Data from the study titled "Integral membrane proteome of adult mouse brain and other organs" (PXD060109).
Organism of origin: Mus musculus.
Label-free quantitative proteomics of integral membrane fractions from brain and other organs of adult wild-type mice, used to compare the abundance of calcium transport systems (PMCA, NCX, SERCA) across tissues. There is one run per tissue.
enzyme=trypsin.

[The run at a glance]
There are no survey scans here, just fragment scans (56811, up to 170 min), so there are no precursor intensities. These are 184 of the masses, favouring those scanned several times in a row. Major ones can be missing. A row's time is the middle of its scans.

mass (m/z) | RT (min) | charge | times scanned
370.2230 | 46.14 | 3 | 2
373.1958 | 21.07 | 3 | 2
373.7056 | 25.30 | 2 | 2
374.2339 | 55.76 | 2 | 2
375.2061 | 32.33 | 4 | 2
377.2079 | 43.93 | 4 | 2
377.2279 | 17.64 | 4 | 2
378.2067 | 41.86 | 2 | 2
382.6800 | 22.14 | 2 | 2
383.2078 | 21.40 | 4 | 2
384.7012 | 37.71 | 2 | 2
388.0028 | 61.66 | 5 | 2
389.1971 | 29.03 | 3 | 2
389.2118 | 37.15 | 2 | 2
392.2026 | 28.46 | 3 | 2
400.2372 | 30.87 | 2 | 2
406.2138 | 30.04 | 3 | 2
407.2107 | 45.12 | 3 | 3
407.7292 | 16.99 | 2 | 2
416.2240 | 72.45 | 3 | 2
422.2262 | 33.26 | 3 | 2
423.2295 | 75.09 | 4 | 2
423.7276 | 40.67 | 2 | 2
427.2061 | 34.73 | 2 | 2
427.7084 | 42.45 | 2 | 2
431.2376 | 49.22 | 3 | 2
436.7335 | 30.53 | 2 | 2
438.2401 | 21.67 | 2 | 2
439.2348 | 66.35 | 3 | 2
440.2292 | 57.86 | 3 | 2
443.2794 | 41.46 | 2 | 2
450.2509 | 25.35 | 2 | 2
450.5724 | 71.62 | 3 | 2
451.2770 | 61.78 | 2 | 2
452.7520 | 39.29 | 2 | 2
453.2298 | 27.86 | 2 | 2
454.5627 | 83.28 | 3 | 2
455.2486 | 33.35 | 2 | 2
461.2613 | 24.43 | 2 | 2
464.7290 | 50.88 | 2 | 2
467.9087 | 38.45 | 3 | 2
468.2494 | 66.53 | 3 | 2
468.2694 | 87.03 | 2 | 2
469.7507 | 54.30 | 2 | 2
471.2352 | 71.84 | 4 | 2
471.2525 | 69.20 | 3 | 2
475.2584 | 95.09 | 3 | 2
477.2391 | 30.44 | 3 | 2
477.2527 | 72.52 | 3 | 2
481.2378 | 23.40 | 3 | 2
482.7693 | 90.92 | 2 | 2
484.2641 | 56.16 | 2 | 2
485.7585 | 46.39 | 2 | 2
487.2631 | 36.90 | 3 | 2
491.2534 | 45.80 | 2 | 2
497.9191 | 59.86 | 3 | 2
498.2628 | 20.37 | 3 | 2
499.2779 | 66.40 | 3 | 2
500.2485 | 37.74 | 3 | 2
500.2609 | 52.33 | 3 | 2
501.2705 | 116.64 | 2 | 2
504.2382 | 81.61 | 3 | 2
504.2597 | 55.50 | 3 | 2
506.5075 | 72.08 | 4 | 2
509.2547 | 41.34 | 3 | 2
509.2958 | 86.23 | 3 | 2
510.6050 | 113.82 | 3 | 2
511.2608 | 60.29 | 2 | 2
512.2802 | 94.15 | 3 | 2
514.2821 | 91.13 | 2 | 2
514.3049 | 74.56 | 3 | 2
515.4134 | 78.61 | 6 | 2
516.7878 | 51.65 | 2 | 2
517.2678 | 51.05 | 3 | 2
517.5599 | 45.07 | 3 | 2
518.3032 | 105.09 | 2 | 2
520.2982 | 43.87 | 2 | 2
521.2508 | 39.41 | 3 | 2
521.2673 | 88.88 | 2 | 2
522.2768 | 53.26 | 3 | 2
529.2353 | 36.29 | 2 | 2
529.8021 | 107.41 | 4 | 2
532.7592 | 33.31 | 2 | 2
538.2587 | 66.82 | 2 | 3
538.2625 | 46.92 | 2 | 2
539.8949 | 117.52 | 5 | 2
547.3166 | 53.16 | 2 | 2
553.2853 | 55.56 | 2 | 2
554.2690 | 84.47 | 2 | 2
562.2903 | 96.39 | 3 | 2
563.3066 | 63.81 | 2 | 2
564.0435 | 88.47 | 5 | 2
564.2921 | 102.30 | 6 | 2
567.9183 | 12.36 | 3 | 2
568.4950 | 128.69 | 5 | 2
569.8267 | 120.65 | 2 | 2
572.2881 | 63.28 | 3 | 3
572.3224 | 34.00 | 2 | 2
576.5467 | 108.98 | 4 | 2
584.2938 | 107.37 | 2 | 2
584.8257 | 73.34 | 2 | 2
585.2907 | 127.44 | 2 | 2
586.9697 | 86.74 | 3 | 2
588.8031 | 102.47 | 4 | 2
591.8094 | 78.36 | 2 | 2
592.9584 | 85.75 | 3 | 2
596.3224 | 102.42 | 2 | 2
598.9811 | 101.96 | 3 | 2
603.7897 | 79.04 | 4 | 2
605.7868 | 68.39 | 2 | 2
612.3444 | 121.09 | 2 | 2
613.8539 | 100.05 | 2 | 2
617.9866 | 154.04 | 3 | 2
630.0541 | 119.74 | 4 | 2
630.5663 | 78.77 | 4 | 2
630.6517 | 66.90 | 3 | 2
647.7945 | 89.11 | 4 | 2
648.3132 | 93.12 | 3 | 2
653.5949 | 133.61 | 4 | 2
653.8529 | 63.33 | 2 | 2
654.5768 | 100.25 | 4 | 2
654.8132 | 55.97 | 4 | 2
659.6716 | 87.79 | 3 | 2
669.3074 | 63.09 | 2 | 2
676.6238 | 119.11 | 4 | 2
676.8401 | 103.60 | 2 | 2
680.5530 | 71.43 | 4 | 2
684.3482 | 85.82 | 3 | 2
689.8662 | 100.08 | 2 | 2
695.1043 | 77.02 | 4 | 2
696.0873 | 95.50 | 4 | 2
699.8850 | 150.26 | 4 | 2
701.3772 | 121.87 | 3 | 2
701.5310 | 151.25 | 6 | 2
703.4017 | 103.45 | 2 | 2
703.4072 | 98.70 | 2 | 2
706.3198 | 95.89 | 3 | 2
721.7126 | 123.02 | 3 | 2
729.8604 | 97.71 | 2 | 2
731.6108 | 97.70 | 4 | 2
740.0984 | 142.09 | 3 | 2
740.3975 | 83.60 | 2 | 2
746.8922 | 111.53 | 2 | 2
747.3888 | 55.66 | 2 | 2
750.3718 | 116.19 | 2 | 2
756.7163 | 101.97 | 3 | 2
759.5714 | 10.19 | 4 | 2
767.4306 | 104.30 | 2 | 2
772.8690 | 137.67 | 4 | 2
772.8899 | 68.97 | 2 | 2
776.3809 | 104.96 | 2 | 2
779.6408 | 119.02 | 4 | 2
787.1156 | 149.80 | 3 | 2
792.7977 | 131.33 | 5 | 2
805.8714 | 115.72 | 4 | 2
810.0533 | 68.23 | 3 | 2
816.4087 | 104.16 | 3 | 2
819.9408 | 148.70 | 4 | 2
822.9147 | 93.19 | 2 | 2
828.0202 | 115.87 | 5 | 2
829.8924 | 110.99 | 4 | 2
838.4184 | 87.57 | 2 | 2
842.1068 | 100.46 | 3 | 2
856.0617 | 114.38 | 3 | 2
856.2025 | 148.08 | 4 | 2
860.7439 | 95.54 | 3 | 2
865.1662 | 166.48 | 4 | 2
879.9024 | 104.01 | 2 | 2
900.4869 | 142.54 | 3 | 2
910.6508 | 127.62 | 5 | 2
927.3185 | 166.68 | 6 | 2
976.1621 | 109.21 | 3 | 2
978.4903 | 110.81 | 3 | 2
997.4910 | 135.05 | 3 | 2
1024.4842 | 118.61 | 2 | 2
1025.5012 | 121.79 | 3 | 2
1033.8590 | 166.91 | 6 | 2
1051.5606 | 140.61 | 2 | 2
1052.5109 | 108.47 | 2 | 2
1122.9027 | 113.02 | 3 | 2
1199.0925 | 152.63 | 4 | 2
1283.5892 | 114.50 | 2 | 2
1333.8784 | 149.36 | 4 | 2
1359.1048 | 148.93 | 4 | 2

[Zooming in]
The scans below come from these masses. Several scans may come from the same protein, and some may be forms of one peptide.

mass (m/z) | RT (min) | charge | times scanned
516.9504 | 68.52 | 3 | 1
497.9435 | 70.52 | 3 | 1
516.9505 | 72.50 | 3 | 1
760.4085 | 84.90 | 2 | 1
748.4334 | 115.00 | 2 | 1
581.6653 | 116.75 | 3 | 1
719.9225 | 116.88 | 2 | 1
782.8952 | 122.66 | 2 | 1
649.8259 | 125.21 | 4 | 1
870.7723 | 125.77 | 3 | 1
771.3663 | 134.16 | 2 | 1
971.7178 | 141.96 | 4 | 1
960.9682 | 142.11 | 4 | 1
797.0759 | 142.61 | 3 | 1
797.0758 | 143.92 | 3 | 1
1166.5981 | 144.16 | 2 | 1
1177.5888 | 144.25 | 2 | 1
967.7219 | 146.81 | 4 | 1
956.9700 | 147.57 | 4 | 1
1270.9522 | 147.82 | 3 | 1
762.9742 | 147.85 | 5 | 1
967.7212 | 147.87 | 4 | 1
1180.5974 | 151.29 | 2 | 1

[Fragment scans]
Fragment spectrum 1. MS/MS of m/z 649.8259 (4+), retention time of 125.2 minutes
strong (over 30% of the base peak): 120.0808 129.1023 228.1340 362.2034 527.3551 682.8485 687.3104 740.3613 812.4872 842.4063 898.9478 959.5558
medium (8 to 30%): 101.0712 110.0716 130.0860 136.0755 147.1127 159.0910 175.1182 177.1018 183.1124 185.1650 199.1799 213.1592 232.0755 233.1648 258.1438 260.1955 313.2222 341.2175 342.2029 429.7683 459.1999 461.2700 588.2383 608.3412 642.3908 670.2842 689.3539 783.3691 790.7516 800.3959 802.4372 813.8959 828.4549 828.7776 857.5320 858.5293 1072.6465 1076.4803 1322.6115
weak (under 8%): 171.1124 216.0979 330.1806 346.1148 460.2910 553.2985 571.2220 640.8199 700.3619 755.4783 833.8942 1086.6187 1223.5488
Best match: AC[+57.0215]NLEVILGFDGSRDQNVFVSQK (0.99)
Source protein: Collagen alpha-3(VI) chain (Col6a3, E9PWQ3)
What each peak is: 101.0712 is imm. Q | 120.0808 is imm. F | 129.1023 is y1-H2O+ | 130.0860 is y1-NH3+ | 147.1127 is y1+ | 171.1124 is internal-LG | 185.1650 is internal-VI-CO | 213.1592 is internal-VI | 216.0979 is internal-SQ | 232.0755 is b2+ | 258.1438 is y2-NH3+ | 342.2029 is internal-LEV | 346.1148 is b3+ | 362.2034 is y3+ | 459.1999 is b4+ | 461.2700 is y4+ | 571.2220 is b5-NH3+ | 588.2383 is b5+ | 608.3412 is y5+ | 670.2842 is b6-NH3+ | 682.8485 is y12++ | 687.3104 is b6+ | 740.3613 is y13++ | 783.3691 is b7-NH3+ | 800.3959 is b7+ | 813.8959 is y14++ | 833.8942 is y15-NH3++ | 842.4063 is y15++ | 898.9478 is y16++
Apparently also in the isolation window: GAVLFGLDPAVIK, 2+, precursor 650.39. Ions: 228.1340 is b3+ | 260.1955 is y2+ | 341.2175 is b4+ | 527.3551 is y5+ | 812.4872 is y8+ | 959.5558 is y9+

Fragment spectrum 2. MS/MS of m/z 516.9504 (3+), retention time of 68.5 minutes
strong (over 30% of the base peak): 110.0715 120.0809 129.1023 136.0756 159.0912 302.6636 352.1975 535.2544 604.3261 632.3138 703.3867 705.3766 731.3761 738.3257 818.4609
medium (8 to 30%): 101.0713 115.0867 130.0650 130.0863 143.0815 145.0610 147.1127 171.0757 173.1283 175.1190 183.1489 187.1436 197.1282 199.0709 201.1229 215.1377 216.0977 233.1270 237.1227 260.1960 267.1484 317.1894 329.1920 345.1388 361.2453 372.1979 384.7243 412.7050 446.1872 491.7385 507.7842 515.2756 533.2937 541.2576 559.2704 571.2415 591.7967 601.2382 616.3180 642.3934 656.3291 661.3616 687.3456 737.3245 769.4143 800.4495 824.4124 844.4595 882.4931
Best match: SQRPYVLTAD[+57.0215]TLK (0.90)
Source protein: Collagen alpha-3(VI) chain (Col6a3, E9PWQ3)
What each peak is: 101.0713 is imm. Q | 129.1023 is y1-H2O+ | 130.0863 is y1-NH3+ | 136.0756 is imm. Y | 147.1127 is y1+ | 187.1436 is internal-LT-CO | 197.1282 is internal-LT-H2O | 199.0709 is b2-NH3+ | 215.1377 is internal-LT | 216.0977 is b2+ | 260.1960 is y2+ | 267.1484 is y4++ | 302.6636 is y5++ | 345.1388 is internal-TAD[+57.0215] | 361.2453 is y3+ | 372.1979 is b3+ | 446.1872 is internal-TAD[+57.0215]T | 515.2756 is y4-H2O+ | 533.2937 is y4+ | 604.3261 is y5+ | 632.3138 is b5+ | 703.3867 is a6+ | 705.3766 is y6+ | 731.3761 is b6+ | 800.4495 is y7-H2O+ | 818.4609 is y7+ | 844.4595 is b7+

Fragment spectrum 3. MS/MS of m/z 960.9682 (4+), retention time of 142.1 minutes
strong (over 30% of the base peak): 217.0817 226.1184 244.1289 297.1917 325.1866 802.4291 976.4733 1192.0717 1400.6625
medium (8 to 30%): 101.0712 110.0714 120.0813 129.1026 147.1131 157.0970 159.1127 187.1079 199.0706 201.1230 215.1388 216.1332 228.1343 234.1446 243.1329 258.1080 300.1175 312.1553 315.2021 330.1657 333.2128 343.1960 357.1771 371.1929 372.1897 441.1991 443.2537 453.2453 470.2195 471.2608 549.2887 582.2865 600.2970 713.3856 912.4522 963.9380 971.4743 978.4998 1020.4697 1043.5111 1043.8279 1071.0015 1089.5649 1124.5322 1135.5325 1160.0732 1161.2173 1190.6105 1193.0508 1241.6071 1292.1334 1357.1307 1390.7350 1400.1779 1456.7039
Best match: VGSVQELSELSETVLETLHDAM[+15.9949]HETLC[+71.0371]PGVTDVSK (0.80); VGSVQELSELSETVLETLH[+15.9949]DAMHETLC[+71.0371]PGVTDVSK (0.05)
The doubt is over which residue is modified.
Source protein: Collagen alpha-3(VI) chain (Col6a3, E9PWQ3)
What each peak is, assuming the first: 101.0712 is imm. Q | 110.0714 is imm. H | 129.1026 is a2+ | 147.1131 is y1+ | 157.0970 is b2+ | 159.1127 is internal-SV-CO | 187.1079 is internal-SV | 199.0706 is internal-SE-H2O | 201.1230 is internal-LS | 215.1388 is internal-TL | 216.1332 is a3+ | 217.0817 is internal-SE | 226.1184 is b3-H2O+ | 228.1343 is internal-VQ | 234.1446 is y2+ | 243.1329 is internal-EL | 244.1289 is b3+ | 258.1080 is internal-QE | 312.1553 is internal-ELS-H2O | 315.2021 is y3-H2O+ | 325.1866 is b4-H2O+ | 330.1657 is internal-ELS | 333.2128 is y3+ | 343.1960 is b4+ | 357.1771 is internal-VQE | 371.1929 is internal-QEL | 372.1897 is internal-GSVQ | 443.2537 is internal-LSEL | 453.2453 is b5-H2O+ | 471.2608 is b5+ | 549.2887 is y5+ | 582.2865 is b6-H2O+ | 600.2970 is b6+ | 713.3856 is b7+ | 802.4291 is y8+ | 963.9380 is y17++ | 971.4743 is y26+++ | 976.4733 is y9+ | 1020.4697 is y18++ | 1043.5111 is y28+++ | 1071.0015 is y19++ | 1089.5649 is y10+ | 1135.5325 is y20++ | 1160.0732 is y21-CH4SO++ | 1190.6105 is y11+ | 1192.0717 is y21++ | 1241.6071 is y22++ | 1292.1334 is y23++ | 1400.1779 is y25++ | 1456.7039 is y13+

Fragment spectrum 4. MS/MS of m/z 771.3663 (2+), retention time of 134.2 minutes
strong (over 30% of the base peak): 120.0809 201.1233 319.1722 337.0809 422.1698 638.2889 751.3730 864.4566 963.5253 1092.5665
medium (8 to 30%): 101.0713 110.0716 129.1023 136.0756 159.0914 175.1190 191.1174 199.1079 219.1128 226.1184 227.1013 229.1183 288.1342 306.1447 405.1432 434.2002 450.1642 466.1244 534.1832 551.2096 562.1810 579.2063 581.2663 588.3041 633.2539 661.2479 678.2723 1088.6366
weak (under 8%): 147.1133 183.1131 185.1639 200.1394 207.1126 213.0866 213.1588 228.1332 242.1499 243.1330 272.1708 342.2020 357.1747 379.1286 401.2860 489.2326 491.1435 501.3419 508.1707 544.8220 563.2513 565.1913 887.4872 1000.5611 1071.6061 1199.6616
Best match: AC[+47.9847]NLEVILGFDGSR (0.85)
Source protein: Collagen alpha-3(VI) chain (Col6a3, E9PWQ3)
What each peak is: 120.0809 is imm. F | 175.1190 is y1+ | 185.1639 is internal-VI-CO | 200.1394 is internal-NL-CO | 201.1233 is internal-EV-CO | 213.1588 is internal-VI | 228.1332 is internal-NL | 229.1183 is internal-EV | 243.1330 is internal-LE | 319.1722 is y3+ | 337.0809 is b3+ | 342.2020 is internal-LEV | 357.1747 is internal-NLE | 379.1286 is internal-C[+47.9847]NL | 422.1698 is a4+ | 434.2002 is y4+ | 450.1642 is b4+ | 508.1707 is internal-C[+47.9847]NLE | 551.2096 is a5+ | 562.1810 is b5-NH3+ | 563.2513 is y5-H2O+ | 579.2063 is b5+ | 581.2663 is y5+ | 638.2889 is y6+ | 661.2479 is b6-NH3+ | 678.2723 is b6+ | 751.3730 is y7+ | 864.4566 is y8+ | 963.5253 is y9+ | 1092.5665 is y10+

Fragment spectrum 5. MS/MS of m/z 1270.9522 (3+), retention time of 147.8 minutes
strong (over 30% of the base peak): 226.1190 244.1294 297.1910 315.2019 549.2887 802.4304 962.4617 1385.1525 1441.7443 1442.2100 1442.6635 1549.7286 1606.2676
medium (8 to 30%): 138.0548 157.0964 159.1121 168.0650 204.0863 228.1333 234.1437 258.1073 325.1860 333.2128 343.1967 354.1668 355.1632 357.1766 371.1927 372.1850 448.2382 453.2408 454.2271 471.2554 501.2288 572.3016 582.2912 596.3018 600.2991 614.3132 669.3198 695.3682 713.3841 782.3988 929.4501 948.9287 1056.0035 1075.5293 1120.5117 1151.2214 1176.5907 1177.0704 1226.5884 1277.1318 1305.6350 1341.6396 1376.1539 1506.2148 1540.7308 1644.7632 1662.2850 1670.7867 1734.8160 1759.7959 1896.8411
Best match: VGSVQELSELSETVLETLHDAMHETLC[+57.0215]PGVTDVSK (0.99)
Source protein: Collagen alpha-3(VI) chain (Col6a3, E9PWQ3)
What each peak is: 157.0964 is b2+ | 226.1190 is b3-H2O+ | 228.1333 is internal-VQ | 234.1437 is y2+ | 244.1294 is b3+ | 258.1073 is internal-QE | 315.2019 is y3-H2O+ | 325.1860 is b4-H2O+ | 333.2128 is y3+ | 343.1967 is b4+ | 357.1766 is internal-VQE | 371.1927 is internal-QEL | 372.1850 is internal-GSVQ | 448.2382 is y4+ | 453.2408 is b5-H2O+ | 454.2271 is b5-NH3+ | 471.2554 is b5+ | 549.2887 is y5+ | 572.3016 is a6+ | 582.2912 is b6-H2O+ | 600.2991 is b6+ | 695.3682 is b7-H2O+ | 713.3841 is b7+ | 782.3988 is b8-H2O+ | 802.4304 is y8+ | 929.4501 is b9+ | 948.9287 is y17++ | 962.4617 is y9+ | 1056.0035 is y19++ | 1075.5293 is y10+ | 1120.5117 is y20++ | 1176.5907 is y11+ | 1177.0704 is y21++ | 1226.5884 is y22++ | 1277.1318 is y23++ | 1305.6350 is y12+ | 1341.6396 is y24++ | 1376.1539 is y25-H2O++ | 1385.1525 is y25++ | 1506.2148 is y27++ | 1540.7308 is y28-H2O++ | 1549.7286 is y28++ | 1606.2676 is y29++ | 1644.7632 is y15+ | 1662.2850 is y30-NH3++ | 1670.7867 is y30++ | 1734.8160 is y31++ | 1759.7959 is y16+ | 1896.8411 is y17+

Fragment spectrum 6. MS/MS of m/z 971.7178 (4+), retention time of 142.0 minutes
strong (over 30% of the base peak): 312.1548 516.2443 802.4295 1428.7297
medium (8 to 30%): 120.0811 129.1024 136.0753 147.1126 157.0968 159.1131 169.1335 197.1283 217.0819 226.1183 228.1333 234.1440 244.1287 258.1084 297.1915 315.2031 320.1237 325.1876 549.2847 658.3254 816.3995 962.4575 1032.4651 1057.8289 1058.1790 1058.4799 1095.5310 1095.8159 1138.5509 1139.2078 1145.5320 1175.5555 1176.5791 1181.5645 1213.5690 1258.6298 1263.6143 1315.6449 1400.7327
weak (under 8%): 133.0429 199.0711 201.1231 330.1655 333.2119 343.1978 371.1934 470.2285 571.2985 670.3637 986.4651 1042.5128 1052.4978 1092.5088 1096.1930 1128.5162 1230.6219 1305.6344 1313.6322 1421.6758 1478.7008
Best match: VGSVQELSELSETVLETLHDAM[+15.9949]H[+57.0215]ETLC[+57.0215]PGVTDVSK (0.30); VGSVQELSELSETVLETLH[+57.0215]DAM[+15.9949]HETLC[+57.0215]PGVTDVSK (0.25); VGSVQELSELSETVLETLHD[+57.0215]AM[+15.9949]HETLC[+57.0215]PGVTDVSK (0.10)
The doubt is over which residue is modified.
Source protein: Collagen alpha-3(VI) chain (Col6a3, E9PWQ3), if the peptide is right
What each peak is, assuming the first: 129.1024 is a2+ | 133.0429 is imm. C(cam) | 147.1126 is y1+ | 157.0968 is b2+ | 226.1183 is b3-H2O+ | 234.1440 is y2+ | 244.1287 is b3+ | 312.1548 is internal-ELS-H2O | 315.2031 is y3-H2O+ | 325.1876 is b4-H2O+ | 330.1655 is internal-ELS | 333.2119 is y3+ | 343.1978 is b4+ | 371.1934 is internal-QEL | 549.2847 is y5+ | 802.4295 is y8+ | 962.4575 is y9+ | 1057.8289 is y28+++ | 1092.5088 is y19++ | 1095.5310 is y29+++ | 1138.5509 is y30+++ | 1176.5791 is y11+ | 1181.5645 is y21-CH4SO++ | 1213.5690 is y21++ | 1230.6219 is a12+ | 1258.6298 is b12+ | 1305.6344 is y12+ | 1313.6322 is y23++ | 1421.6758 is y25++

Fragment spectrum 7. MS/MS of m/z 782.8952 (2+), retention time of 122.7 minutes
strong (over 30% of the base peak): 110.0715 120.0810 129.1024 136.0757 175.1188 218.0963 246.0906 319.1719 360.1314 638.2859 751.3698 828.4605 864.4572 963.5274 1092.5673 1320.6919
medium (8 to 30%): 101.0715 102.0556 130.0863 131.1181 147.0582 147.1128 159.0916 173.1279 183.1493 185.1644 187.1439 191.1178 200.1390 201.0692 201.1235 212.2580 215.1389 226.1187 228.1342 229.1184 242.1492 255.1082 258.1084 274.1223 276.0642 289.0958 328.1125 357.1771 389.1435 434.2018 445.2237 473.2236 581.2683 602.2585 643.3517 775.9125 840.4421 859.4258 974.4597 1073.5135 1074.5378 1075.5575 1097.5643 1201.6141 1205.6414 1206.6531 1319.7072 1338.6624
Compared with scan 4, this peptide measures about 23.06 Da heavier. Shared peaks include that scan's y3+, y4+, y5+, y6+, y7+, y8+, y9+ and y10+. Shifted by that mass: that scan's b3+ to 360.1314, b4+ to 473.2236, b5+ to 602.2585.
Best match: AC[+71.0371]NLEVILGFDGSR (0.75)
Source protein: Collagen alpha-3(VI) chain (Col6a3, E9PWQ3), if the peptide is right
What each peak is: 102.0556 is imm. E | 120.0810 is imm. F | 175.1188 is y1+ | 200.1390 is internal-NL-CO | 201.1235 is internal-EV-CO | 218.0963 is a2+ | 228.1342 is internal-NL | 229.1184 is internal-EV | 246.0906 is b2+ | 289.0958 is internal-C[+71.0371]N | 319.1719 is y3+ | 357.1771 is internal-NLE | 360.1314 is b3+ | 434.2018 is y4+ | 445.2237 is a4+ | 473.2236 is b4+ | 581.2683 is y5+ | 602.2585 is b5+ | 638.2859 is y6+ | 751.3698 is y7+ | 864.4572 is y8+ | 963.5274 is y9+ | 1075.5575 is y10-NH3+ | 1092.5673 is y10+ | 1205.6414 is y11+ | 1206.6531 is y11+ 13C | 1319.7072 is y12+

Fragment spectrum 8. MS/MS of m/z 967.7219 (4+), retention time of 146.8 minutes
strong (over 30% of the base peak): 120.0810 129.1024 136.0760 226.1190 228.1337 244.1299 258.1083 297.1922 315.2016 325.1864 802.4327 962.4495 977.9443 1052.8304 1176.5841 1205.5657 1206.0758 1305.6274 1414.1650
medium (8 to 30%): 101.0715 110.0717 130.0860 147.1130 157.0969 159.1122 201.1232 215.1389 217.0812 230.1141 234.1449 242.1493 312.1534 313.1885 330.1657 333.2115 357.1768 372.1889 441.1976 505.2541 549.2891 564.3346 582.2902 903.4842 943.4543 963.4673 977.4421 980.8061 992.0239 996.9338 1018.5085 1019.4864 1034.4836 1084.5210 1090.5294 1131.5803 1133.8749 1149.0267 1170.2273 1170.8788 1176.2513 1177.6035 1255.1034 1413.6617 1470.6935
Best match: VGSVQELSELSETVLETLH[+57.0215]DAMHETLC[+57.0215]PGVTDVSK (0.15); VGSVQELSELSETVLETLHDAMH[+57.0215]ETLC[+57.0215]PGVTDVSK (0.15); VGSVQELSELSETVLETLHD[+57.0215]AMHETLC[+57.0215]PGVTDVSK (0.05)
The doubt is over which residue is modified.
Source protein: Collagen alpha-3(VI) chain (Col6a3, E9PWQ3), if the peptide is right
What each peak is, assuming the first: 101.0715 is imm. Q | 110.0717 is imm. H | 129.1024 is a2+ | 130.0860 is y1-NH3+ | 147.1130 is y1+ | 157.0969 is b2+ | 201.1232 is internal-LS | 215.1389 is internal-TL | 217.0812 is internal-SE | 226.1190 is b3-H2O+ | 228.1337 is internal-VQ | 230.1141 is internal-QE-CO | 234.1449 is y2+ | 244.1299 is b3+ | 258.1083 is internal-QE | 312.1534 is internal-ELS-H2O | 315.2016 is y3-H2O+ | 325.1864 is b4-H2O+ | 330.1657 is internal-ELS | 333.2115 is y3+ | 357.1768 is internal-VQE | 372.1889 is internal-GSVQ | 549.2891 is y5+ | 582.2902 is b6-H2O+ | 802.4327 is y8+ | 962.4495 is y9+ | 963.4673 is precursor-NH3++++ | 977.4421 is y17++ | 977.9443 is y17++ 13C | 1084.5210 is y19++ | 1149.0267 is y20++ | 1176.5841 is y11+ | 1205.5657 is y21++ | 1206.0758 is y21++ 13C | 1255.1034 is y22++ | 1305.6274 is y12+ | 1413.6617 is y25++ | 1414.1650 is y25++ 13C

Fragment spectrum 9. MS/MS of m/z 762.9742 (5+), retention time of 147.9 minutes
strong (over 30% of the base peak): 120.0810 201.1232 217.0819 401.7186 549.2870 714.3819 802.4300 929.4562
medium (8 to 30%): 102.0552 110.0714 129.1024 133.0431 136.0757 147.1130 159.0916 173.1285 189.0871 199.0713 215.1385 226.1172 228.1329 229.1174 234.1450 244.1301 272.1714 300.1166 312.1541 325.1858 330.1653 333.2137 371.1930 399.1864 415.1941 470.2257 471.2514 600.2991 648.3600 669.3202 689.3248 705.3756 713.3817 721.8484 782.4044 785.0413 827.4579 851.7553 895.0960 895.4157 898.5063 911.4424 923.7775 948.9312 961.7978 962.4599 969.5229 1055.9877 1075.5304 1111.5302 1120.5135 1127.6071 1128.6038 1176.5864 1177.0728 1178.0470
The same neutral mass as scan 5, at another charge and at about the same time. The peaks in common include scan 5's y8+, y9+, y10+, y11+, y17++, y19++, y20++ and y21++.
Best match: VGSVQELSELSETVLETLHDAMHETLC[+57.0215]PGVTDVSK (0.99)
Source protein: Collagen alpha-3(VI) chain (Col6a3, E9PWQ3)
What each peak is: 102.0552 is imm. E | 110.0714 is imm. H | 129.1024 is a2+ | 133.0431 is imm. C(cam) | 147.1130 is y1+ | 173.1285 is internal-LS-CO | 189.0871 is internal-SE-CO | 199.0713 is internal-SE-H2O | 201.1232 is internal-LS | 215.1385 is internal-TL | 217.0819 is internal-SE | 226.1172 is b3-H2O+ | 228.1329 is internal-VQ | 234.1450 is y2+ | 244.1301 is b3+ | 312.1541 is internal-ELS-H2O | 325.1858 is b4-H2O+ | 330.1653 is internal-ELS | 333.2137 is y3+ | 371.1930 is internal-QEL | 401.7186 is y8++ | 470.2257 is internal-PGVTD | 471.2514 is b5+ | 549.2870 is y5+ | 600.2991 is b6+ | 648.3600 is y6+ | 705.3756 is y7+ | 713.3817 is b7+ | 721.8484 is y13++ | 782.4044 is b8-H2O+ | 785.0413 is y21+++ | 802.4300 is y8+ | 851.7553 is y23+++ | 911.4424 is b9-H2O+ | 923.7775 is y25+++ | 929.4562 is b9+ | 948.9312 is y17++ | 962.4599 is y9+ | 1055.9877 is y19++ | 1075.5304 is y10+ | 1111.5302 is y20-H2O++ | 1120.5135 is y20++ | 1176.5864 is y11+ | 1177.0728 is y21++
Apparently also in the isolation window: VEWIAAVTFAAGTAALGYLAYK, 3+, precursor 762.74. Ions: 229.1174 is b2+ | 415.1941 is b3+ | 714.3819 is y6+ | 898.5063 is y8+ | 1127.6071 is y11+

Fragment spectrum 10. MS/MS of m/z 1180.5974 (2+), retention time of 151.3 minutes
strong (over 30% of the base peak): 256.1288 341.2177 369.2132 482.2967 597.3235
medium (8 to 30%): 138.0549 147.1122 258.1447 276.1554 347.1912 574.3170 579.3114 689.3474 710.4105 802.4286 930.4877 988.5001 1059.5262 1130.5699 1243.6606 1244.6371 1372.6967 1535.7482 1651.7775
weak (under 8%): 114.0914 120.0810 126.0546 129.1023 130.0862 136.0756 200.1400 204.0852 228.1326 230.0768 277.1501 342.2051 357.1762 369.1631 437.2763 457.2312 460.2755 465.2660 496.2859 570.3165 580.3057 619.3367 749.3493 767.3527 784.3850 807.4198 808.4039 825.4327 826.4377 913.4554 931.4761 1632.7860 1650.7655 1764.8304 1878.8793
Best match: [+27.9949]-LNLLDLDYELAEQLDNIAEK (0.80)
Source protein: Collagen alpha-3(VI) chain (Col6a3, E9PWQ3), if the peptide is right
What each peak is: 114.0914 is a1+ | 129.1023 is y1-H2O+ | 130.0862 is y1-NH3+ | 136.0756 is imm. Y | 147.1122 is y1+ | 228.1326 is a2+ | 230.0768 is internal-DN | 256.1288 is b2+ | 258.1447 is y2-H2O+ | 276.1554 is y2+ | 341.2177 is a3+ | 347.1912 is y3+ | 357.1762 is internal-QLD | 369.2132 is b3+ | 457.2312 is internal-LDLD | 460.2755 is y4+ | 465.2660 is b4-NH3+ | 482.2967 is b4+ | 574.3170 is y5+ | 579.3114 is b5-H2O+ | 580.3057 is b5-NH3+ | 597.3235 is b5+ | 689.3474 is y6+ | 710.4105 is b6+ | 802.4286 is y7+ | 807.4198 is b7-H2O+ | 808.4039 is b7-NH3+ | 825.4327 is b7+ | 913.4554 is y8-NH3+ | 930.4877 is y8+ | 988.5001 is b8+ | 1059.5262 is y9+ | 1130.5699 is y10+ | 1243.6606 is y11+ | 1372.6967 is y12+ | 1535.7482 is y13+ | 1632.7860 is y14-H2O+ | 1650.7655 is y14+ | 1651.7775 is y14+ 13C | 1878.8793 is y16+

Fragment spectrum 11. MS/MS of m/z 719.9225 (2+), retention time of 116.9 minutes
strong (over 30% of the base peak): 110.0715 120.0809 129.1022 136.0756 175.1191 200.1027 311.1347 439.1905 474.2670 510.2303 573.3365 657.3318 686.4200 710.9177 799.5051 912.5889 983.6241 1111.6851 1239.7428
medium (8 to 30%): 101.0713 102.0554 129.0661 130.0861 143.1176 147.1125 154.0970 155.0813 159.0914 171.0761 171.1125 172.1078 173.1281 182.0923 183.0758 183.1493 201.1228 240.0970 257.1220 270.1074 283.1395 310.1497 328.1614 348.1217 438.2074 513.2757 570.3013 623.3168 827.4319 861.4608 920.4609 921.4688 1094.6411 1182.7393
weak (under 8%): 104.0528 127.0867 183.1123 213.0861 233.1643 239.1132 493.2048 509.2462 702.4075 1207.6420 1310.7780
Best match: QAGAQALILVGLER (0.99)
Source protein: Collagen alpha-3(VI) chain (Col6a3, E9PWQ3)
What each peak is: 101.0713 is a1+ | 102.0554 is imm. E | 129.0661 is internal-AG | 143.1176 is internal-GL-CO | 171.1125 is internal-GL | 172.1078 is a2+ | 175.1191 is y1+ | 182.0923 is b2-H2O+ | 183.0758 is b2-NH3+ | 200.1027 is b2+ | 239.1132 is b3-H2O+ | 240.0970 is b3-NH3+ | 257.1220 is b3+ | 310.1497 is b4-H2O+ | 311.1347 is b4-NH3+ | 328.1614 is b4+ | 438.2074 is b5-H2O+ | 439.1905 is b5-NH3+ | 474.2670 is y4+ | 509.2462 is b6-H2O+ | 510.2303 is b6-NH3+ | 573.3365 is y5+ | 623.3168 is b7-NH3+ | 686.4200 is y6+ | 710.9177 is precursor-H2O++ | 799.5051 is y7+ | 912.5889 is y8+ | 983.6241 is y9+ | 1111.6851 is y10+ | 1239.7428 is y12+ | 1310.7780 is y13+

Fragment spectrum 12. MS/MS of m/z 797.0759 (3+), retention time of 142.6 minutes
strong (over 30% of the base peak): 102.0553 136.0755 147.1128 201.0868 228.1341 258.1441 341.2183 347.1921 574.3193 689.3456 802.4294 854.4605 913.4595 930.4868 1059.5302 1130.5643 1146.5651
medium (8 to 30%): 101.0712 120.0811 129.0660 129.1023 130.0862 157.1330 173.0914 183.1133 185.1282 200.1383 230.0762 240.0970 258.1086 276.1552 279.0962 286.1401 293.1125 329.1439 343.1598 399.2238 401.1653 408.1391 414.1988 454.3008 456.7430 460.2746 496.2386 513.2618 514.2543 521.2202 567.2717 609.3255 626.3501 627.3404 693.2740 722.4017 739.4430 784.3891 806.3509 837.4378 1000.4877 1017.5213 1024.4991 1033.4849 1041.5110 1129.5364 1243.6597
Best match: LNLLD[+57.0215]LDYELAEQLDNIAEK (0.90)
Source protein: Collagen alpha-3(VI) chain (Col6a3, E9PWQ3)
What each peak is: 101.0712 is imm. Q | 102.0553 is imm. E | 129.1023 is y1-H2O+ | 130.0862 is y1-NH3+ | 136.0755 is imm. Y | 147.1128 is y1+ | 157.1330 is internal-LA-CO | 173.0914 is internal-AE-CO | 185.1282 is internal-LA | 200.1383 is a2+ | 201.0868 is internal-AE | 228.1341 is b2+ | 230.0762 is internal-DN | 240.0970 is internal-EQ-H2O | 258.1086 is internal-EQ | 258.1441 is y2-H2O+ | 276.1552 is y2+ | 279.0962 is internal-DY | 286.1401 is internal-LD[+57.0215] | 293.1125 is internal-YE | 329.1439 is internal-AEQ | 341.2183 is b3+ | 343.1598 is internal-LDN | 347.1921 is y3+ | 399.2238 is internal-LLD[+57.0215] | 401.1653 is internal-D[+57.0215]LD | 408.1391 is internal-DYE | 414.1988 is internal-DNIA | 454.3008 is b4+ | 456.7430 is y8-H2O++ | 460.2746 is y4+ | 521.2202 is internal-LDYE | 574.3193 is y5+ | 609.3255 is b5-NH3+ | 626.3501 is b5+ | 689.3456 is y6+ | 722.4017 is b6-NH3+ | 802.4294 is y7+ | 837.4378 is b7-NH3+ | 854.4605 is b7+ | 913.4595 is y8-NH3+ | 930.4868 is y8+ | 1017.5213 is b8+ | 1041.5110 is y9-H2O+ | 1059.5302 is y9+ | 1129.5364 is b9-NH3+ | 1130.5643 is y10+ | 1146.5651 is b9+ | 1243.6597 is y11+

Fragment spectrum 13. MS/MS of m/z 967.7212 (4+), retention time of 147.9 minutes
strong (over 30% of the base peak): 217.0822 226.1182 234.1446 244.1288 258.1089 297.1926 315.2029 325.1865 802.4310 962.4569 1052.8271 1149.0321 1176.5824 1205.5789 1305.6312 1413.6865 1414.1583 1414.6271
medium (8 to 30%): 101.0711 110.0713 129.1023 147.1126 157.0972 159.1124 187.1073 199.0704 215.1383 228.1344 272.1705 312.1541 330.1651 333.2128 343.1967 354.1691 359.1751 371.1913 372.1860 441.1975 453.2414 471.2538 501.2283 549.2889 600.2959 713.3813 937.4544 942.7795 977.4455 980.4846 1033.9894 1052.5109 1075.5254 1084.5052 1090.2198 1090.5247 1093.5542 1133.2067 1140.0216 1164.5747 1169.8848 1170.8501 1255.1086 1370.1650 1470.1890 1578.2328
Best match: VGSVQELSELSETVLETLH[+57.0215]DAMHETLC[+57.0215]PGVTDVSK (0.30); VGSVQELSELSETVLETLHDAMH[+57.0215]ETLC[+57.0215]PGVTDVSK (0.30); VGSVQELSELSETVLETLHD[+57.0215]AMHETLC[+57.0215]PGVTDVSK (0.10)
The doubt is over which residue is modified.
Source protein: Collagen alpha-3(VI) chain (Col6a3, E9PWQ3), if the peptide is right
What each peak is, assuming the first: 101.0711 is imm. Q | 110.0713 is imm. H | 129.1023 is a2+ | 147.1126 is y1+ | 157.0972 is b2+ | 159.1124 is internal-SV-CO | 187.1073 is internal-SV | 199.0704 is internal-SE-H2O | 215.1383 is internal-TL | 217.0822 is internal-SE | 226.1182 is b3-H2O+ | 228.1344 is internal-VQ | 234.1446 is y2+ | 244.1288 is b3+ | 258.1089 is internal-QE | 312.1541 is internal-ELS-H2O | 315.2029 is y3-H2O+ | 325.1865 is b4-H2O+ | 330.1651 is internal-ELS | 333.2128 is y3+ | 343.1967 is b4+ | 371.1913 is internal-QEL | 372.1860 is internal-GSVQ | 453.2414 is b5-H2O+ | 471.2538 is b5+ | 549.2889 is y5+ | 600.2959 is b6+ | 713.3813 is b7+ | 802.4310 is y8+ | 942.7795 is y25+++ | 962.4569 is y9+ | 977.4455 is y17++ | 980.4846 is y26+++ | 1033.9894 is y18++ | 1052.5109 is y28+++ | 1075.5254 is y10+ | 1084.5052 is y19++ | 1133.2067 is y30+++ | 1140.0216 is y20-H2O++ | 1149.0321 is y20++ | 1176.5824 is y11+ | 1205.5789 is y21++ | 1255.1086 is y22++ | 1305.6312 is y12+ | 1370.1650 is y24++ | 1413.6865 is y25++ | 1470.1890 is y26++ | 1578.2328 is y28++

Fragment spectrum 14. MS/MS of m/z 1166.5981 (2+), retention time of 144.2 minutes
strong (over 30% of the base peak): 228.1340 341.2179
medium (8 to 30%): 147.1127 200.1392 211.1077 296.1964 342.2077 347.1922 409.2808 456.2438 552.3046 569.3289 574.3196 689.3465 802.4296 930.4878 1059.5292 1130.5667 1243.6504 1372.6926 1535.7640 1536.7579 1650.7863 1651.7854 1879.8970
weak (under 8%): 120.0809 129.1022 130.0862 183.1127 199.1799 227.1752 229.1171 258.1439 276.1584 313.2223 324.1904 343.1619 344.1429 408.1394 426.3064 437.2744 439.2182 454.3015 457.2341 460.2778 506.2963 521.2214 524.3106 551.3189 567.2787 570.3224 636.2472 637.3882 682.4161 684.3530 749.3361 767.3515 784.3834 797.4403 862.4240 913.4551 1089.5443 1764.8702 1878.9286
Relative to scan 12, this peptide measures about 57.02 Da lighter. The peaks in common include that scan's y4+, y5+, y6+, y7+, y8+, y9+, y10+ and y11+. Moved by the same mass: that scan's b5+ to 569.3289, b7+ to 797.4403, b9+ to 1089.5443.
Best match: LNLLDLDYELAEQLDNIAEK (0.99)
Source protein: Collagen alpha-3(VI) chain (Col6a3, E9PWQ3)
What each peak is: 129.1022 is y1-H2O+ | 130.0862 is y1-NH3+ | 147.1127 is y1+ | 199.1799 is internal-LL-CO | 200.1392 is a2+ | 211.1077 is b2-NH3+ | 227.1752 is internal-LL | 228.1340 is b2+ | 229.1171 is internal-LD | 258.1439 is y2-H2O+ | 276.1584 is y2+ | 313.2223 is a3+ | 324.1904 is b3-NH3+ | 341.2179 is b3+ | 343.1619 is internal-LDN | 344.1429 is internal-DLD | 347.1922 is y3+ | 408.1394 is internal-DYE | 426.3064 is a4+ | 437.2744 is b4-NH3+ | 454.3015 is b4+ | 456.2438 is internal-NLLD | 460.2778 is y4+ | 521.2214 is internal-LDYE | 551.3189 is b5-H2O+ | 552.3046 is b5-NH3+ | 569.3289 is b5+ | 574.3196 is y5+ | 682.4161 is b6+ | 689.3465 is y6+ | 797.4403 is b7+ | 802.4296 is y7+ | 913.4551 is y8-NH3+ | 930.4878 is y8+ | 1059.5292 is y9+ | 1089.5443 is b9+ | 1130.5667 is y10+ | 1243.6504 is y11+ | 1372.6926 is y12+ | 1535.7640 is y13+ | 1536.7579 is y13+ 13C | 1650.7863 is y14+ | 1651.7854 is y14+ 13C

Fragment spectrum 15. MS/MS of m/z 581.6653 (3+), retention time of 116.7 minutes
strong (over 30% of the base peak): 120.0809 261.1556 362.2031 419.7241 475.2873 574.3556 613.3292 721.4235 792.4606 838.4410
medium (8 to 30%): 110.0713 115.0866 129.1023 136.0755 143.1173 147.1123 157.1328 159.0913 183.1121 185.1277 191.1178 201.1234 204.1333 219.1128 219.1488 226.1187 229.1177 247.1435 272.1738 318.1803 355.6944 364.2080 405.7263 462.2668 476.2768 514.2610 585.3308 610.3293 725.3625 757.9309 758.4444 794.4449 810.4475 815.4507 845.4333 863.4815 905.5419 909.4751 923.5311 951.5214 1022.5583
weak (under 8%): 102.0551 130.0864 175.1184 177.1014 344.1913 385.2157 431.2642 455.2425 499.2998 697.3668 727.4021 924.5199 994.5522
Best match: LDERVPQIAFVITGGK (0.99)
Source protein: Collagen alpha-3(VI) chain (Col6a3, E9PWQ3)
What each peak is: 102.0551 is imm. E | 120.0809 is imm. F | 129.1023 is y1-H2O+ | 130.0864 is y1-NH3+ | 147.1123 is y1+ | 157.1328 is internal-IA-CO | 185.1277 is internal-IA | 191.1178 is internal-AF-CO | 201.1234 is a2+ | 204.1333 is y2+ | 219.1128 is internal-AF | 219.1488 is internal-FV-CO | 226.1187 is internal-PQ | 229.1177 is b2+ | 247.1435 is internal-FV | 261.1556 is y3+ | 318.1803 is internal-AFV | 344.1913 is y4-H2O+ | 355.6944 is b6++ | 362.2031 is y4+ | 385.2157 is internal-ERV | 419.7241 is b7++ | 431.2642 is internal-IAFV | 475.2873 is y5+ | 514.2610 is b4+ | 574.3556 is y6+ | 585.3308 is a5+ | 613.3292 is b5+ | 721.4235 is y7+ | 757.9309 is y14++ | 792.4606 is y8+ | 810.4475 is a7+ | 815.4507 is y15++ | 838.4410 is b7+ | 905.5419 is y9+ | 923.5311 is a8+ | 951.5214 is b8+ | 1022.5583 is b9+

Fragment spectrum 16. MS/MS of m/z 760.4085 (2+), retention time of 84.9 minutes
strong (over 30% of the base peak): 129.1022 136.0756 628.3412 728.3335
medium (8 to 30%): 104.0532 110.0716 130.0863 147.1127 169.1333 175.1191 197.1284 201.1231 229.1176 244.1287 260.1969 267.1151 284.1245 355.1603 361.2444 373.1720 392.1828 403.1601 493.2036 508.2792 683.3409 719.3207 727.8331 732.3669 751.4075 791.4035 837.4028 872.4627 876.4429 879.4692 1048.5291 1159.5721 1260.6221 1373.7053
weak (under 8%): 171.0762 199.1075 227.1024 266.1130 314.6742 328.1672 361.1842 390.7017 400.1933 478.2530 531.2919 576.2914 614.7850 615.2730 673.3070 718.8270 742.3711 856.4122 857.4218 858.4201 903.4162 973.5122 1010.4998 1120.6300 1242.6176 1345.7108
Best match: S[+27.9949]QRPYVLTADTLK (0.45); [+27.9949]-SQRPYVLTADTLK (0.35)
The doubt is over which residue is modified.
Source protein: Collagen alpha-3(VI) chain (Col6a3, E9PWQ3), if the peptide is right
What each peak is, assuming the first: 129.1022 is y1-H2O+ | 130.0863 is y1-NH3+ | 136.0756 is imm. Y | 147.1127 is y1+ | 260.1969 is y2+ | 361.2444 is y3+ | 400.1933 is b3+ | 478.2530 is b8-H2O++ | 751.4075 is precursor-H2O++ | 872.4627 is b7+ | 973.5122 is b8+ | 1120.6300 is y10+ | 1159.5721 is b10+ | 1242.6176 is b11-H2O+ | 1260.6221 is b11+ | 1345.7108 is a12+ | 1373.7053 is b12+

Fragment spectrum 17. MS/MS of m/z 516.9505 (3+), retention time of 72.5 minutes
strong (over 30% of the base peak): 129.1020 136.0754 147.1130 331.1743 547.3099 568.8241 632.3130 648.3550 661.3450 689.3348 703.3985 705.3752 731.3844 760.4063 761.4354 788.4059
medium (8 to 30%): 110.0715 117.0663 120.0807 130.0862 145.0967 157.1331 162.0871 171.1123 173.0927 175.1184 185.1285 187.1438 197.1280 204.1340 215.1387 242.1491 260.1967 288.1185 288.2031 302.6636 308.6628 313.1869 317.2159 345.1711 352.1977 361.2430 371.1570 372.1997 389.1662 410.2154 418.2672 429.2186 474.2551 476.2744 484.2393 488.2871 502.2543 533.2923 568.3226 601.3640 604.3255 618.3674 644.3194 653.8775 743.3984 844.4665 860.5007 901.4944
Same precursor as scan 2, but 4 min later. A modification may sit on another residue here, which would move the fragments between the two sites. Shared peaks include scan 2's y1+, y2+ and y3+.
Best match: [+57.0215]-SQRPYVLTADTLK (0.65)
Source protein: Collagen alpha-3(VI) chain (Col6a3, E9PWQ3), if the peptide is right
What each peak is: 117.0663 is a1+ | 129.1020 is y1-H2O+ | 130.0862 is y1-NH3+ | 136.0754 is imm. Y | 147.1130 is y1+ | 260.1967 is y2+ | 288.1185 is internal-TAD | 345.1711 is b5++ | 361.2430 is y3+ | 389.1662 is internal-TADT | 429.2186 is b3+ | 476.2744 is y4+ | 547.3099 is y5+ | 648.3550 is y6+ | 661.3450 is a5+ | 689.3348 is b5+ | 760.4063 is a6+ | 761.4354 is y7+ | 788.4059 is b6+ | 860.5007 is y8+ | 901.4944 is b7+

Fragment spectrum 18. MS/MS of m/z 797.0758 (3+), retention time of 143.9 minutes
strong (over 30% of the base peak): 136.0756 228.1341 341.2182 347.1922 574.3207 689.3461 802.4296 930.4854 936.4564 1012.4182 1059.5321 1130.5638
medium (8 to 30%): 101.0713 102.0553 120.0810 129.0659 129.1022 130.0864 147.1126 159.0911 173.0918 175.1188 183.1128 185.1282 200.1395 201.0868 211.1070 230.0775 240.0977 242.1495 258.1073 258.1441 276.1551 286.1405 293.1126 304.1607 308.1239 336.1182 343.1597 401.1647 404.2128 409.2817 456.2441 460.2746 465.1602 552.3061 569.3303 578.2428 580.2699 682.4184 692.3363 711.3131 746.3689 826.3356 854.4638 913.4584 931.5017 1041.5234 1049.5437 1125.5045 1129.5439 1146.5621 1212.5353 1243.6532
Same precursor as scan 12. A modification may sit on another residue here, which would move the fragments between the two sites. Recurring here: scan 12's y4+, y5+, y6+, y7+, y8+, y9+, y10+ and y11+.
Best match: LNLLDLD[+57.0215]YELAEQLDNIAEK (0.85); LNLLDLDYE[+57.0215]LAEQLDNIAEK (0.05)
The doubt is over which residue is modified.
Source protein: Collagen alpha-3(VI) chain (Col6a3, E9PWQ3)
What each peak is, assuming the first: 101.0713 is imm. Q | 102.0553 is imm. E | 129.1022 is y1-H2O+ | 130.0864 is y1-NH3+ | 136.0756 is imm. Y | 147.1126 is y1+ | 173.0918 is internal-AE-CO | 185.1282 is internal-LA | 200.1395 is a2+ | 201.0868 is internal-AE | 211.1070 is b2-NH3+ | 228.1341 is b2+ | 230.0775 is internal-DN | 240.0977 is internal-EQ-H2O | 242.1495 is internal-QL | 258.1073 is internal-EQ | 258.1441 is y2-H2O+ | 276.1551 is y2+ | 286.1405 is internal-LD[+57.0215] | 293.1126 is internal-YE | 308.1239 is internal-D[+57.0215]Y-CO | 336.1182 is internal-D[+57.0215]Y | 341.2182 is b3+ | 343.1597 is internal-LDN | 347.1922 is y3+ | 401.1647 is internal-DLD[+57.0215] | 456.2441 is internal-NLLD | 460.2746 is y4+ | 465.1602 is internal-D[+57.0215]YE | 552.3061 is b5-NH3+ | 569.3303 is b5+ | 574.3207 is y5+ | 578.2428 is internal-LD[+57.0215]YE | 682.4184 is b6+ | 689.3461 is y6+ | 802.4296 is y7+ | 854.4638 is b7+ | 913.4584 is y8-NH3+ | 930.4854 is y8+ | 1041.5234 is y9-H2O+ | 1059.5321 is y9+ | 1129.5439 is b9-NH3+ | 1130.5638 is y10+ | 1146.5621 is b9+ | 1243.6532 is y11+

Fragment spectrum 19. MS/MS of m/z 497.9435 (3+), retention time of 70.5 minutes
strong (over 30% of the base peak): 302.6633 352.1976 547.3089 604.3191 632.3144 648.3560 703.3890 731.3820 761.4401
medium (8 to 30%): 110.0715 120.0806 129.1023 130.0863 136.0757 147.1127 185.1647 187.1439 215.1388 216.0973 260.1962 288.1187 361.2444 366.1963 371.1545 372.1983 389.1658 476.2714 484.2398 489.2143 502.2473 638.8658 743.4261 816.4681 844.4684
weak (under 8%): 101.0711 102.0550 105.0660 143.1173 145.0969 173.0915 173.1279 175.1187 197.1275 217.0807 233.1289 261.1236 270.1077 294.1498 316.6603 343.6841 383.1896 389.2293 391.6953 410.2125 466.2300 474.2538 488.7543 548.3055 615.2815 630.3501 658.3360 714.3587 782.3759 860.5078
Against scan 2, the neutral mass is about 57.02 Da lighter. Recurring here: that scan's b2+, b3+, b5+, b6+, b7+, y1+, y2+ and y3+. Moved by the same mass: scan 2's y4+ to 476.2714, y5+ to 547.3089, y6+ to 648.3560, y7+ to 761.4401.
Best match: SQRPYVLTADTLK (0.99)
Source protein: Collagen alpha-3(VI) chain (Col6a3, E9PWQ3)
What each peak is: 101.0711 is imm. Q | 129.1023 is y1-H2O+ | 130.0863 is y1-NH3+ | 136.0757 is imm. Y | 145.0969 is internal-TA-CO | 147.1127 is y1+ | 173.0915 is internal-TA | 187.1439 is internal-LT-CO | 197.1275 is internal-LT-H2O | 215.1388 is internal-LT | 216.0973 is b2+ | 217.0807 is internal-DT | 233.1289 is internal-PY-CO | 260.1962 is y2+ | 261.1236 is internal-PY | 270.1077 is internal-TAD-H2O | 288.1187 is internal-TAD | 316.6603 is b5++ | 361.2444 is y3+ | 366.1963 is b6++ | 372.1983 is b3+ | 389.1658 is internal-TADT | 476.2714 is y4+ | 547.3089 is y5+ | 604.3191 is a5+ | 630.3501 is y6-H2O+ | 632.3144 is b5+ | 638.8658 is y11++ | 648.3560 is y6+ | 703.3890 is a6+ | 714.3587 is b6-NH3+ | 731.3820 is b6+ | 743.4261 is y7-H2O+ | 761.4401 is y7+ | 816.4681 is a7+ | 844.4684 is b7+ | 860.5078 is y8+

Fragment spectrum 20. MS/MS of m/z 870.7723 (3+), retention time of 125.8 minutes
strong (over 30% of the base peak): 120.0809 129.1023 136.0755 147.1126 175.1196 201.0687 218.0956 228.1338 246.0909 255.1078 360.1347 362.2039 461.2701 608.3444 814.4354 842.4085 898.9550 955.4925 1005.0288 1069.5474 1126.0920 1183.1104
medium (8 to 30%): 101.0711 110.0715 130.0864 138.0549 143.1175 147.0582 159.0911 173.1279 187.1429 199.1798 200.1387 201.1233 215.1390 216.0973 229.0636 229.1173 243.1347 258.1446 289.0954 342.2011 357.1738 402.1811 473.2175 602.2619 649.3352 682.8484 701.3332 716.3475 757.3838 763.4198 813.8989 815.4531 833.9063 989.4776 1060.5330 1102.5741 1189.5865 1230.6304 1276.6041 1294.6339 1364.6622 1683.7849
Against scan 1, this peptide measures about 14.02 Da heavier. Shared peaks include that scan's y1+, y3+, y4+, y5+, y12++, y14++, y15++ and y16++. Moved by the same mass: that scan's b2+ to 246.0909, b3+ to 360.1347, b4+ to 473.2175, b5+ to 602.2619, b6+ to 701.3332.
Best match: AC[+71.0371]NLEVILGFDGSRDQNVFVSQK (0.75)
Source protein: Collagen alpha-3(VI) chain (Col6a3, E9PWQ3), if the peptide is right
What each peak is: 101.0711 is imm. Q | 120.0809 is imm. F | 129.1023 is y1-H2O+ | 130.0864 is y1-NH3+ | 147.1126 is y1+ | 200.1387 is internal-NL-CO | 201.1233 is internal-EV-CO | 215.1390 is internal-LE-CO | 216.0973 is internal-SQ | 218.0956 is a2+ | 228.1338 is internal-NL | 229.1173 is internal-EV | 243.1347 is internal-LE | 246.0909 is b2+ | 258.1446 is y2-NH3+ | 289.0954 is internal-C[+71.0371]N | 342.2011 is internal-LEV | 360.1347 is b3+ | 362.2039 is y3+ | 402.1811 is internal-C[+71.0371]NL | 461.2701 is y4+ | 473.2175 is b4+ | 602.2619 is b5+ | 608.3444 is y5+ | 682.8484 is y12++ | 701.3332 is b6+ | 813.8989 is y14++ | 842.4085 is y15++ | 898.9550 is y16++ | 955.4925 is y17++ | 1005.0288 is y18++ | 1060.5330 is y19-H2O++ | 1069.5474 is y19++ | 1126.0920 is y20++ | 1183.1104 is y21++

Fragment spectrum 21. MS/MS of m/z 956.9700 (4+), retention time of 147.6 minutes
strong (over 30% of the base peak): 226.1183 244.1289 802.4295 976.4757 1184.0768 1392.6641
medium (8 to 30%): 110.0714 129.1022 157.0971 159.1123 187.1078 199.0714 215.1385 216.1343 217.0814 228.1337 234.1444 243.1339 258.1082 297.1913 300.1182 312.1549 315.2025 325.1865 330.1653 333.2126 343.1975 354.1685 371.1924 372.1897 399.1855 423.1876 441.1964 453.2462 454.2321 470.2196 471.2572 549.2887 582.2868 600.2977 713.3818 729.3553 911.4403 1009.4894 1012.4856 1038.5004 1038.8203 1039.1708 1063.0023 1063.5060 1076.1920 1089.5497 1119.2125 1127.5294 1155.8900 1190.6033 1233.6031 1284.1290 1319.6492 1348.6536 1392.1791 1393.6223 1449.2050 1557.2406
Against scan 5, this peptide measures about 14.02 Da heavier. Recurring here: scan 5's b4+, b5+, b6+, b7+, y2+, y3+, y5+ and y8+. Shifted by that mass, divided by the ion's charge: that scan's y9+ to 976.4757, y10+ to 1089.5497, y11+ to 1190.6033, y12+ to 1319.6492, y19++ to 1063.0023.
Best match: VGSVQELSELSETVLETLHDAMHETLC[+71.0371]PGVTDVSK (0.90)
Source protein: Collagen alpha-3(VI) chain (Col6a3, E9PWQ3)
What each peak is: 110.0714 is imm. H | 129.1022 is a2+ | 157.0971 is b2+ | 159.1123 is internal-SV-CO | 187.1078 is internal-SV | 199.0714 is internal-SE-H2O | 215.1385 is internal-TL | 216.1343 is a3+ | 217.0814 is internal-SE | 226.1183 is b3-H2O+ | 228.1337 is internal-VQ | 234.1444 is y2+ | 243.1339 is internal-EL | 244.1289 is b3+ | 258.1082 is internal-QE | 312.1549 is internal-ELS-H2O | 315.2025 is y3-H2O+ | 325.1865 is b4-H2O+ | 330.1653 is internal-ELS | 333.2126 is y3+ | 343.1975 is b4+ | 371.1924 is internal-QEL | 372.1897 is internal-GSVQ | 453.2462 is b5-H2O+ | 454.2321 is b5-NH3+ | 471.2572 is b5+ | 549.2887 is y5+ | 582.2868 is b6-H2O+ | 600.2977 is b6+ | 713.3818 is b7+ | 802.4295 is y8+ | 911.4403 is b9-H2O+ | 976.4757 is y9+ | 1012.4856 is y18++ | 1063.0023 is y19++ | 1063.5060 is y19++ 13C | 1089.5497 is y10+ | 1127.5294 is y20++ | 1184.0768 is y21++ | 1190.6033 is y11+ | 1233.6031 is y22++ | 1284.1290 is y23++ | 1319.6492 is y12+ | 1348.6536 is y24++

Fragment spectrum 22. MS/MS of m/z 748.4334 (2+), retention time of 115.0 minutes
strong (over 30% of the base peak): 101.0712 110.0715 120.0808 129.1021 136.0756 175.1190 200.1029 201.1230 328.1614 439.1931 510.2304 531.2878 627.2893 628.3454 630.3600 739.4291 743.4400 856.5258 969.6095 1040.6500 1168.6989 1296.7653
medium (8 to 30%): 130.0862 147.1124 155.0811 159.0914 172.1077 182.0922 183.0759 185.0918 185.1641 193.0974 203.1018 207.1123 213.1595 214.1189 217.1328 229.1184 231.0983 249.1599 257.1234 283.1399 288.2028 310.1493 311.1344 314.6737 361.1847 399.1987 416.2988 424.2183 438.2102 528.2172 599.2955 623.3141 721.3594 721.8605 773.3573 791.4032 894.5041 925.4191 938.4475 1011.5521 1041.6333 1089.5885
Relative to scan 11, the neutral mass is about 57.02 Da heavier. Recurring here: scan 11's b2+, b3+, b4+ and y1+. Moved by the same mass: that scan's y4+ to 531.2878, y5+ to 630.3600, y6+ to 743.4400, y7+ to 856.5258, y8+ to 969.6095.
Best match: QAGAQALILVGLE[+57.0215]R (0.90)
Source protein: Collagen alpha-3(VI) chain (Col6a3, E9PWQ3)
What each peak is: 101.0712 is a1+ | 172.1077 is a2+ | 175.1190 is y1+ | 182.0922 is b2-H2O+ | 183.0759 is b2-NH3+ | 185.1641 is internal-LV-CO | 200.1029 is b2+ | 213.1595 is internal-LV | 257.1234 is b3+ | 310.1493 is b4-H2O+ | 311.1344 is b4-NH3+ | 328.1614 is b4+ | 361.1847 is y2+ | 438.2102 is b5-H2O+ | 439.1931 is b5-NH3+ | 510.2304 is b6-NH3+ | 531.2878 is y4+ | 623.3141 is b7-NH3+ | 630.3600 is y5+ | 739.4291 is precursor-H2O++ | 743.4400 is y6+ | 856.5258 is y7+ | 969.6095 is y8+ | 1040.6500 is y9+ | 1168.6989 is y10+ | 1296.7653 is y12+

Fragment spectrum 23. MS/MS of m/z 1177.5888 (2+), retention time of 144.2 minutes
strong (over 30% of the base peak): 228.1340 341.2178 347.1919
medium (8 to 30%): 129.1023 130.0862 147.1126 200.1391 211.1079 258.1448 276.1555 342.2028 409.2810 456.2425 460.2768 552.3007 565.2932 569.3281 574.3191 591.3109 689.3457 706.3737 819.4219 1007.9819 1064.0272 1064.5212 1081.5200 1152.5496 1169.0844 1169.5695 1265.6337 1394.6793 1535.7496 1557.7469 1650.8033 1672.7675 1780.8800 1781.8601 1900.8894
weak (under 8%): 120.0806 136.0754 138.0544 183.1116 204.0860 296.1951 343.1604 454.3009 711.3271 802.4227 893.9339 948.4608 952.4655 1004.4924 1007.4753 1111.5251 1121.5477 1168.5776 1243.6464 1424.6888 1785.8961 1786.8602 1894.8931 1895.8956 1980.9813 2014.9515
Best match: unassigned

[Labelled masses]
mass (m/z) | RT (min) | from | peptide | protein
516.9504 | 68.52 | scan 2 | SQRPYVLTAD[+57.0215]TLK | Col6a3
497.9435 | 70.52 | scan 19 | SQRPYVLTADTLK | Col6a3
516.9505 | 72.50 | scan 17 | [+57.0215]-SQRPYVLTADTLK (uncertain) | Col6a3, if the peptide is right
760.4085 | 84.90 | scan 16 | S[+27.9949]QRPYVLTADTLK (only a guess) | Col6a3, if the peptide is right
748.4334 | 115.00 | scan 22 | QAGAQALILVGLE[+57.0215]R | Col6a3
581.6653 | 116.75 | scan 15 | LDERVPQIAFVITGGK | Col6a3
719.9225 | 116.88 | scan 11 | QAGAQALILVGLER | Col6a3
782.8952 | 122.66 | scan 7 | AC[+71.0371]NLEVILGFDGSR (uncertain) | Col6a3, if the peptide is right
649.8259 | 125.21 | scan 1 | AC[+57.0215]NLEVILGFDGSRDQNVFVSQK | Col6a3
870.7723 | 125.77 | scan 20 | AC[+71.0371]NLEVILGFDGSRDQNVFVSQK (uncertain) | Col6a3, if the peptide is right
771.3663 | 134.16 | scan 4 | AC[+47.9847]NLEVILGFDGSR | Col6a3
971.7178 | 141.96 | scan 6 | VGSVQELSELSETVLETLHDAM[+15.9949]H[+57.0215]ETLC[+57.0215]PGVTDVSK (only a guess) | Col6a3, if the peptide is right
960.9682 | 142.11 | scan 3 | VGSVQELSELSETVLETLHDAM[+15.9949]HETLC[+71.0371]PGVTDVSK (site uncertain) | Col6a3
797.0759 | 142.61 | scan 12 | LNLLD[+57.0215]LDYELAEQLDNIAEK | Col6a3
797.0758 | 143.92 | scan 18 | LNLLDLD[+57.0215]YELAEQLDNIAEK (site uncertain) | Col6a3
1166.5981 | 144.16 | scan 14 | LNLLDLDYELAEQLDNIAEK | Col6a3
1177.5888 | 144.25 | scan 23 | no label | -
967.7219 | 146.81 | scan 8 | VGSVQELSELSETVLETLH[+57.0215]DAMHETLC[+57.0215]PGVTDVSK (only a guess) | Col6a3, if the peptide is right
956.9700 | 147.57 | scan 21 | VGSVQELSELSETVLETLHDAMHETLC[+71.0371]PGVTDVSK | Col6a3
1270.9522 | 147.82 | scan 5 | VGSVQELSELSETVLETLHDAMHETLC[+57.0215]PGVTDVSK | Col6a3
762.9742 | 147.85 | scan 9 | VGSVQELSELSETVLETLHDAMHETLC[+57.0215]PGVTDVSK | Col6a3
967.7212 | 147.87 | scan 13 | VGSVQELSELSETVLETLH[+57.0215]DAMHETLC[+57.0215]PGVTDVSK (only a guess) | Col6a3, if the peptide is right
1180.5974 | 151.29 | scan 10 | [+27.9949]-LNLLDLDYELAEQLDNIAEK (uncertain) | Col6a3, if the peptide is right

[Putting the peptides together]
- Scans 1, 2, 3, 4, 5, 9, 11, 12, 14, 15, 18, 19, 21 and 22: 7 peptides of Collagen alpha-3(VI) chain (Col6a3, E9PWQ3). These scans cover residues 1736-1751, 1796-1853, 1916-1928, 1968-1981 and 2005-2024 of its 3284 residues. Scans 6, 7, 8, 10, 13, 16, 17 and 20 may belong here too.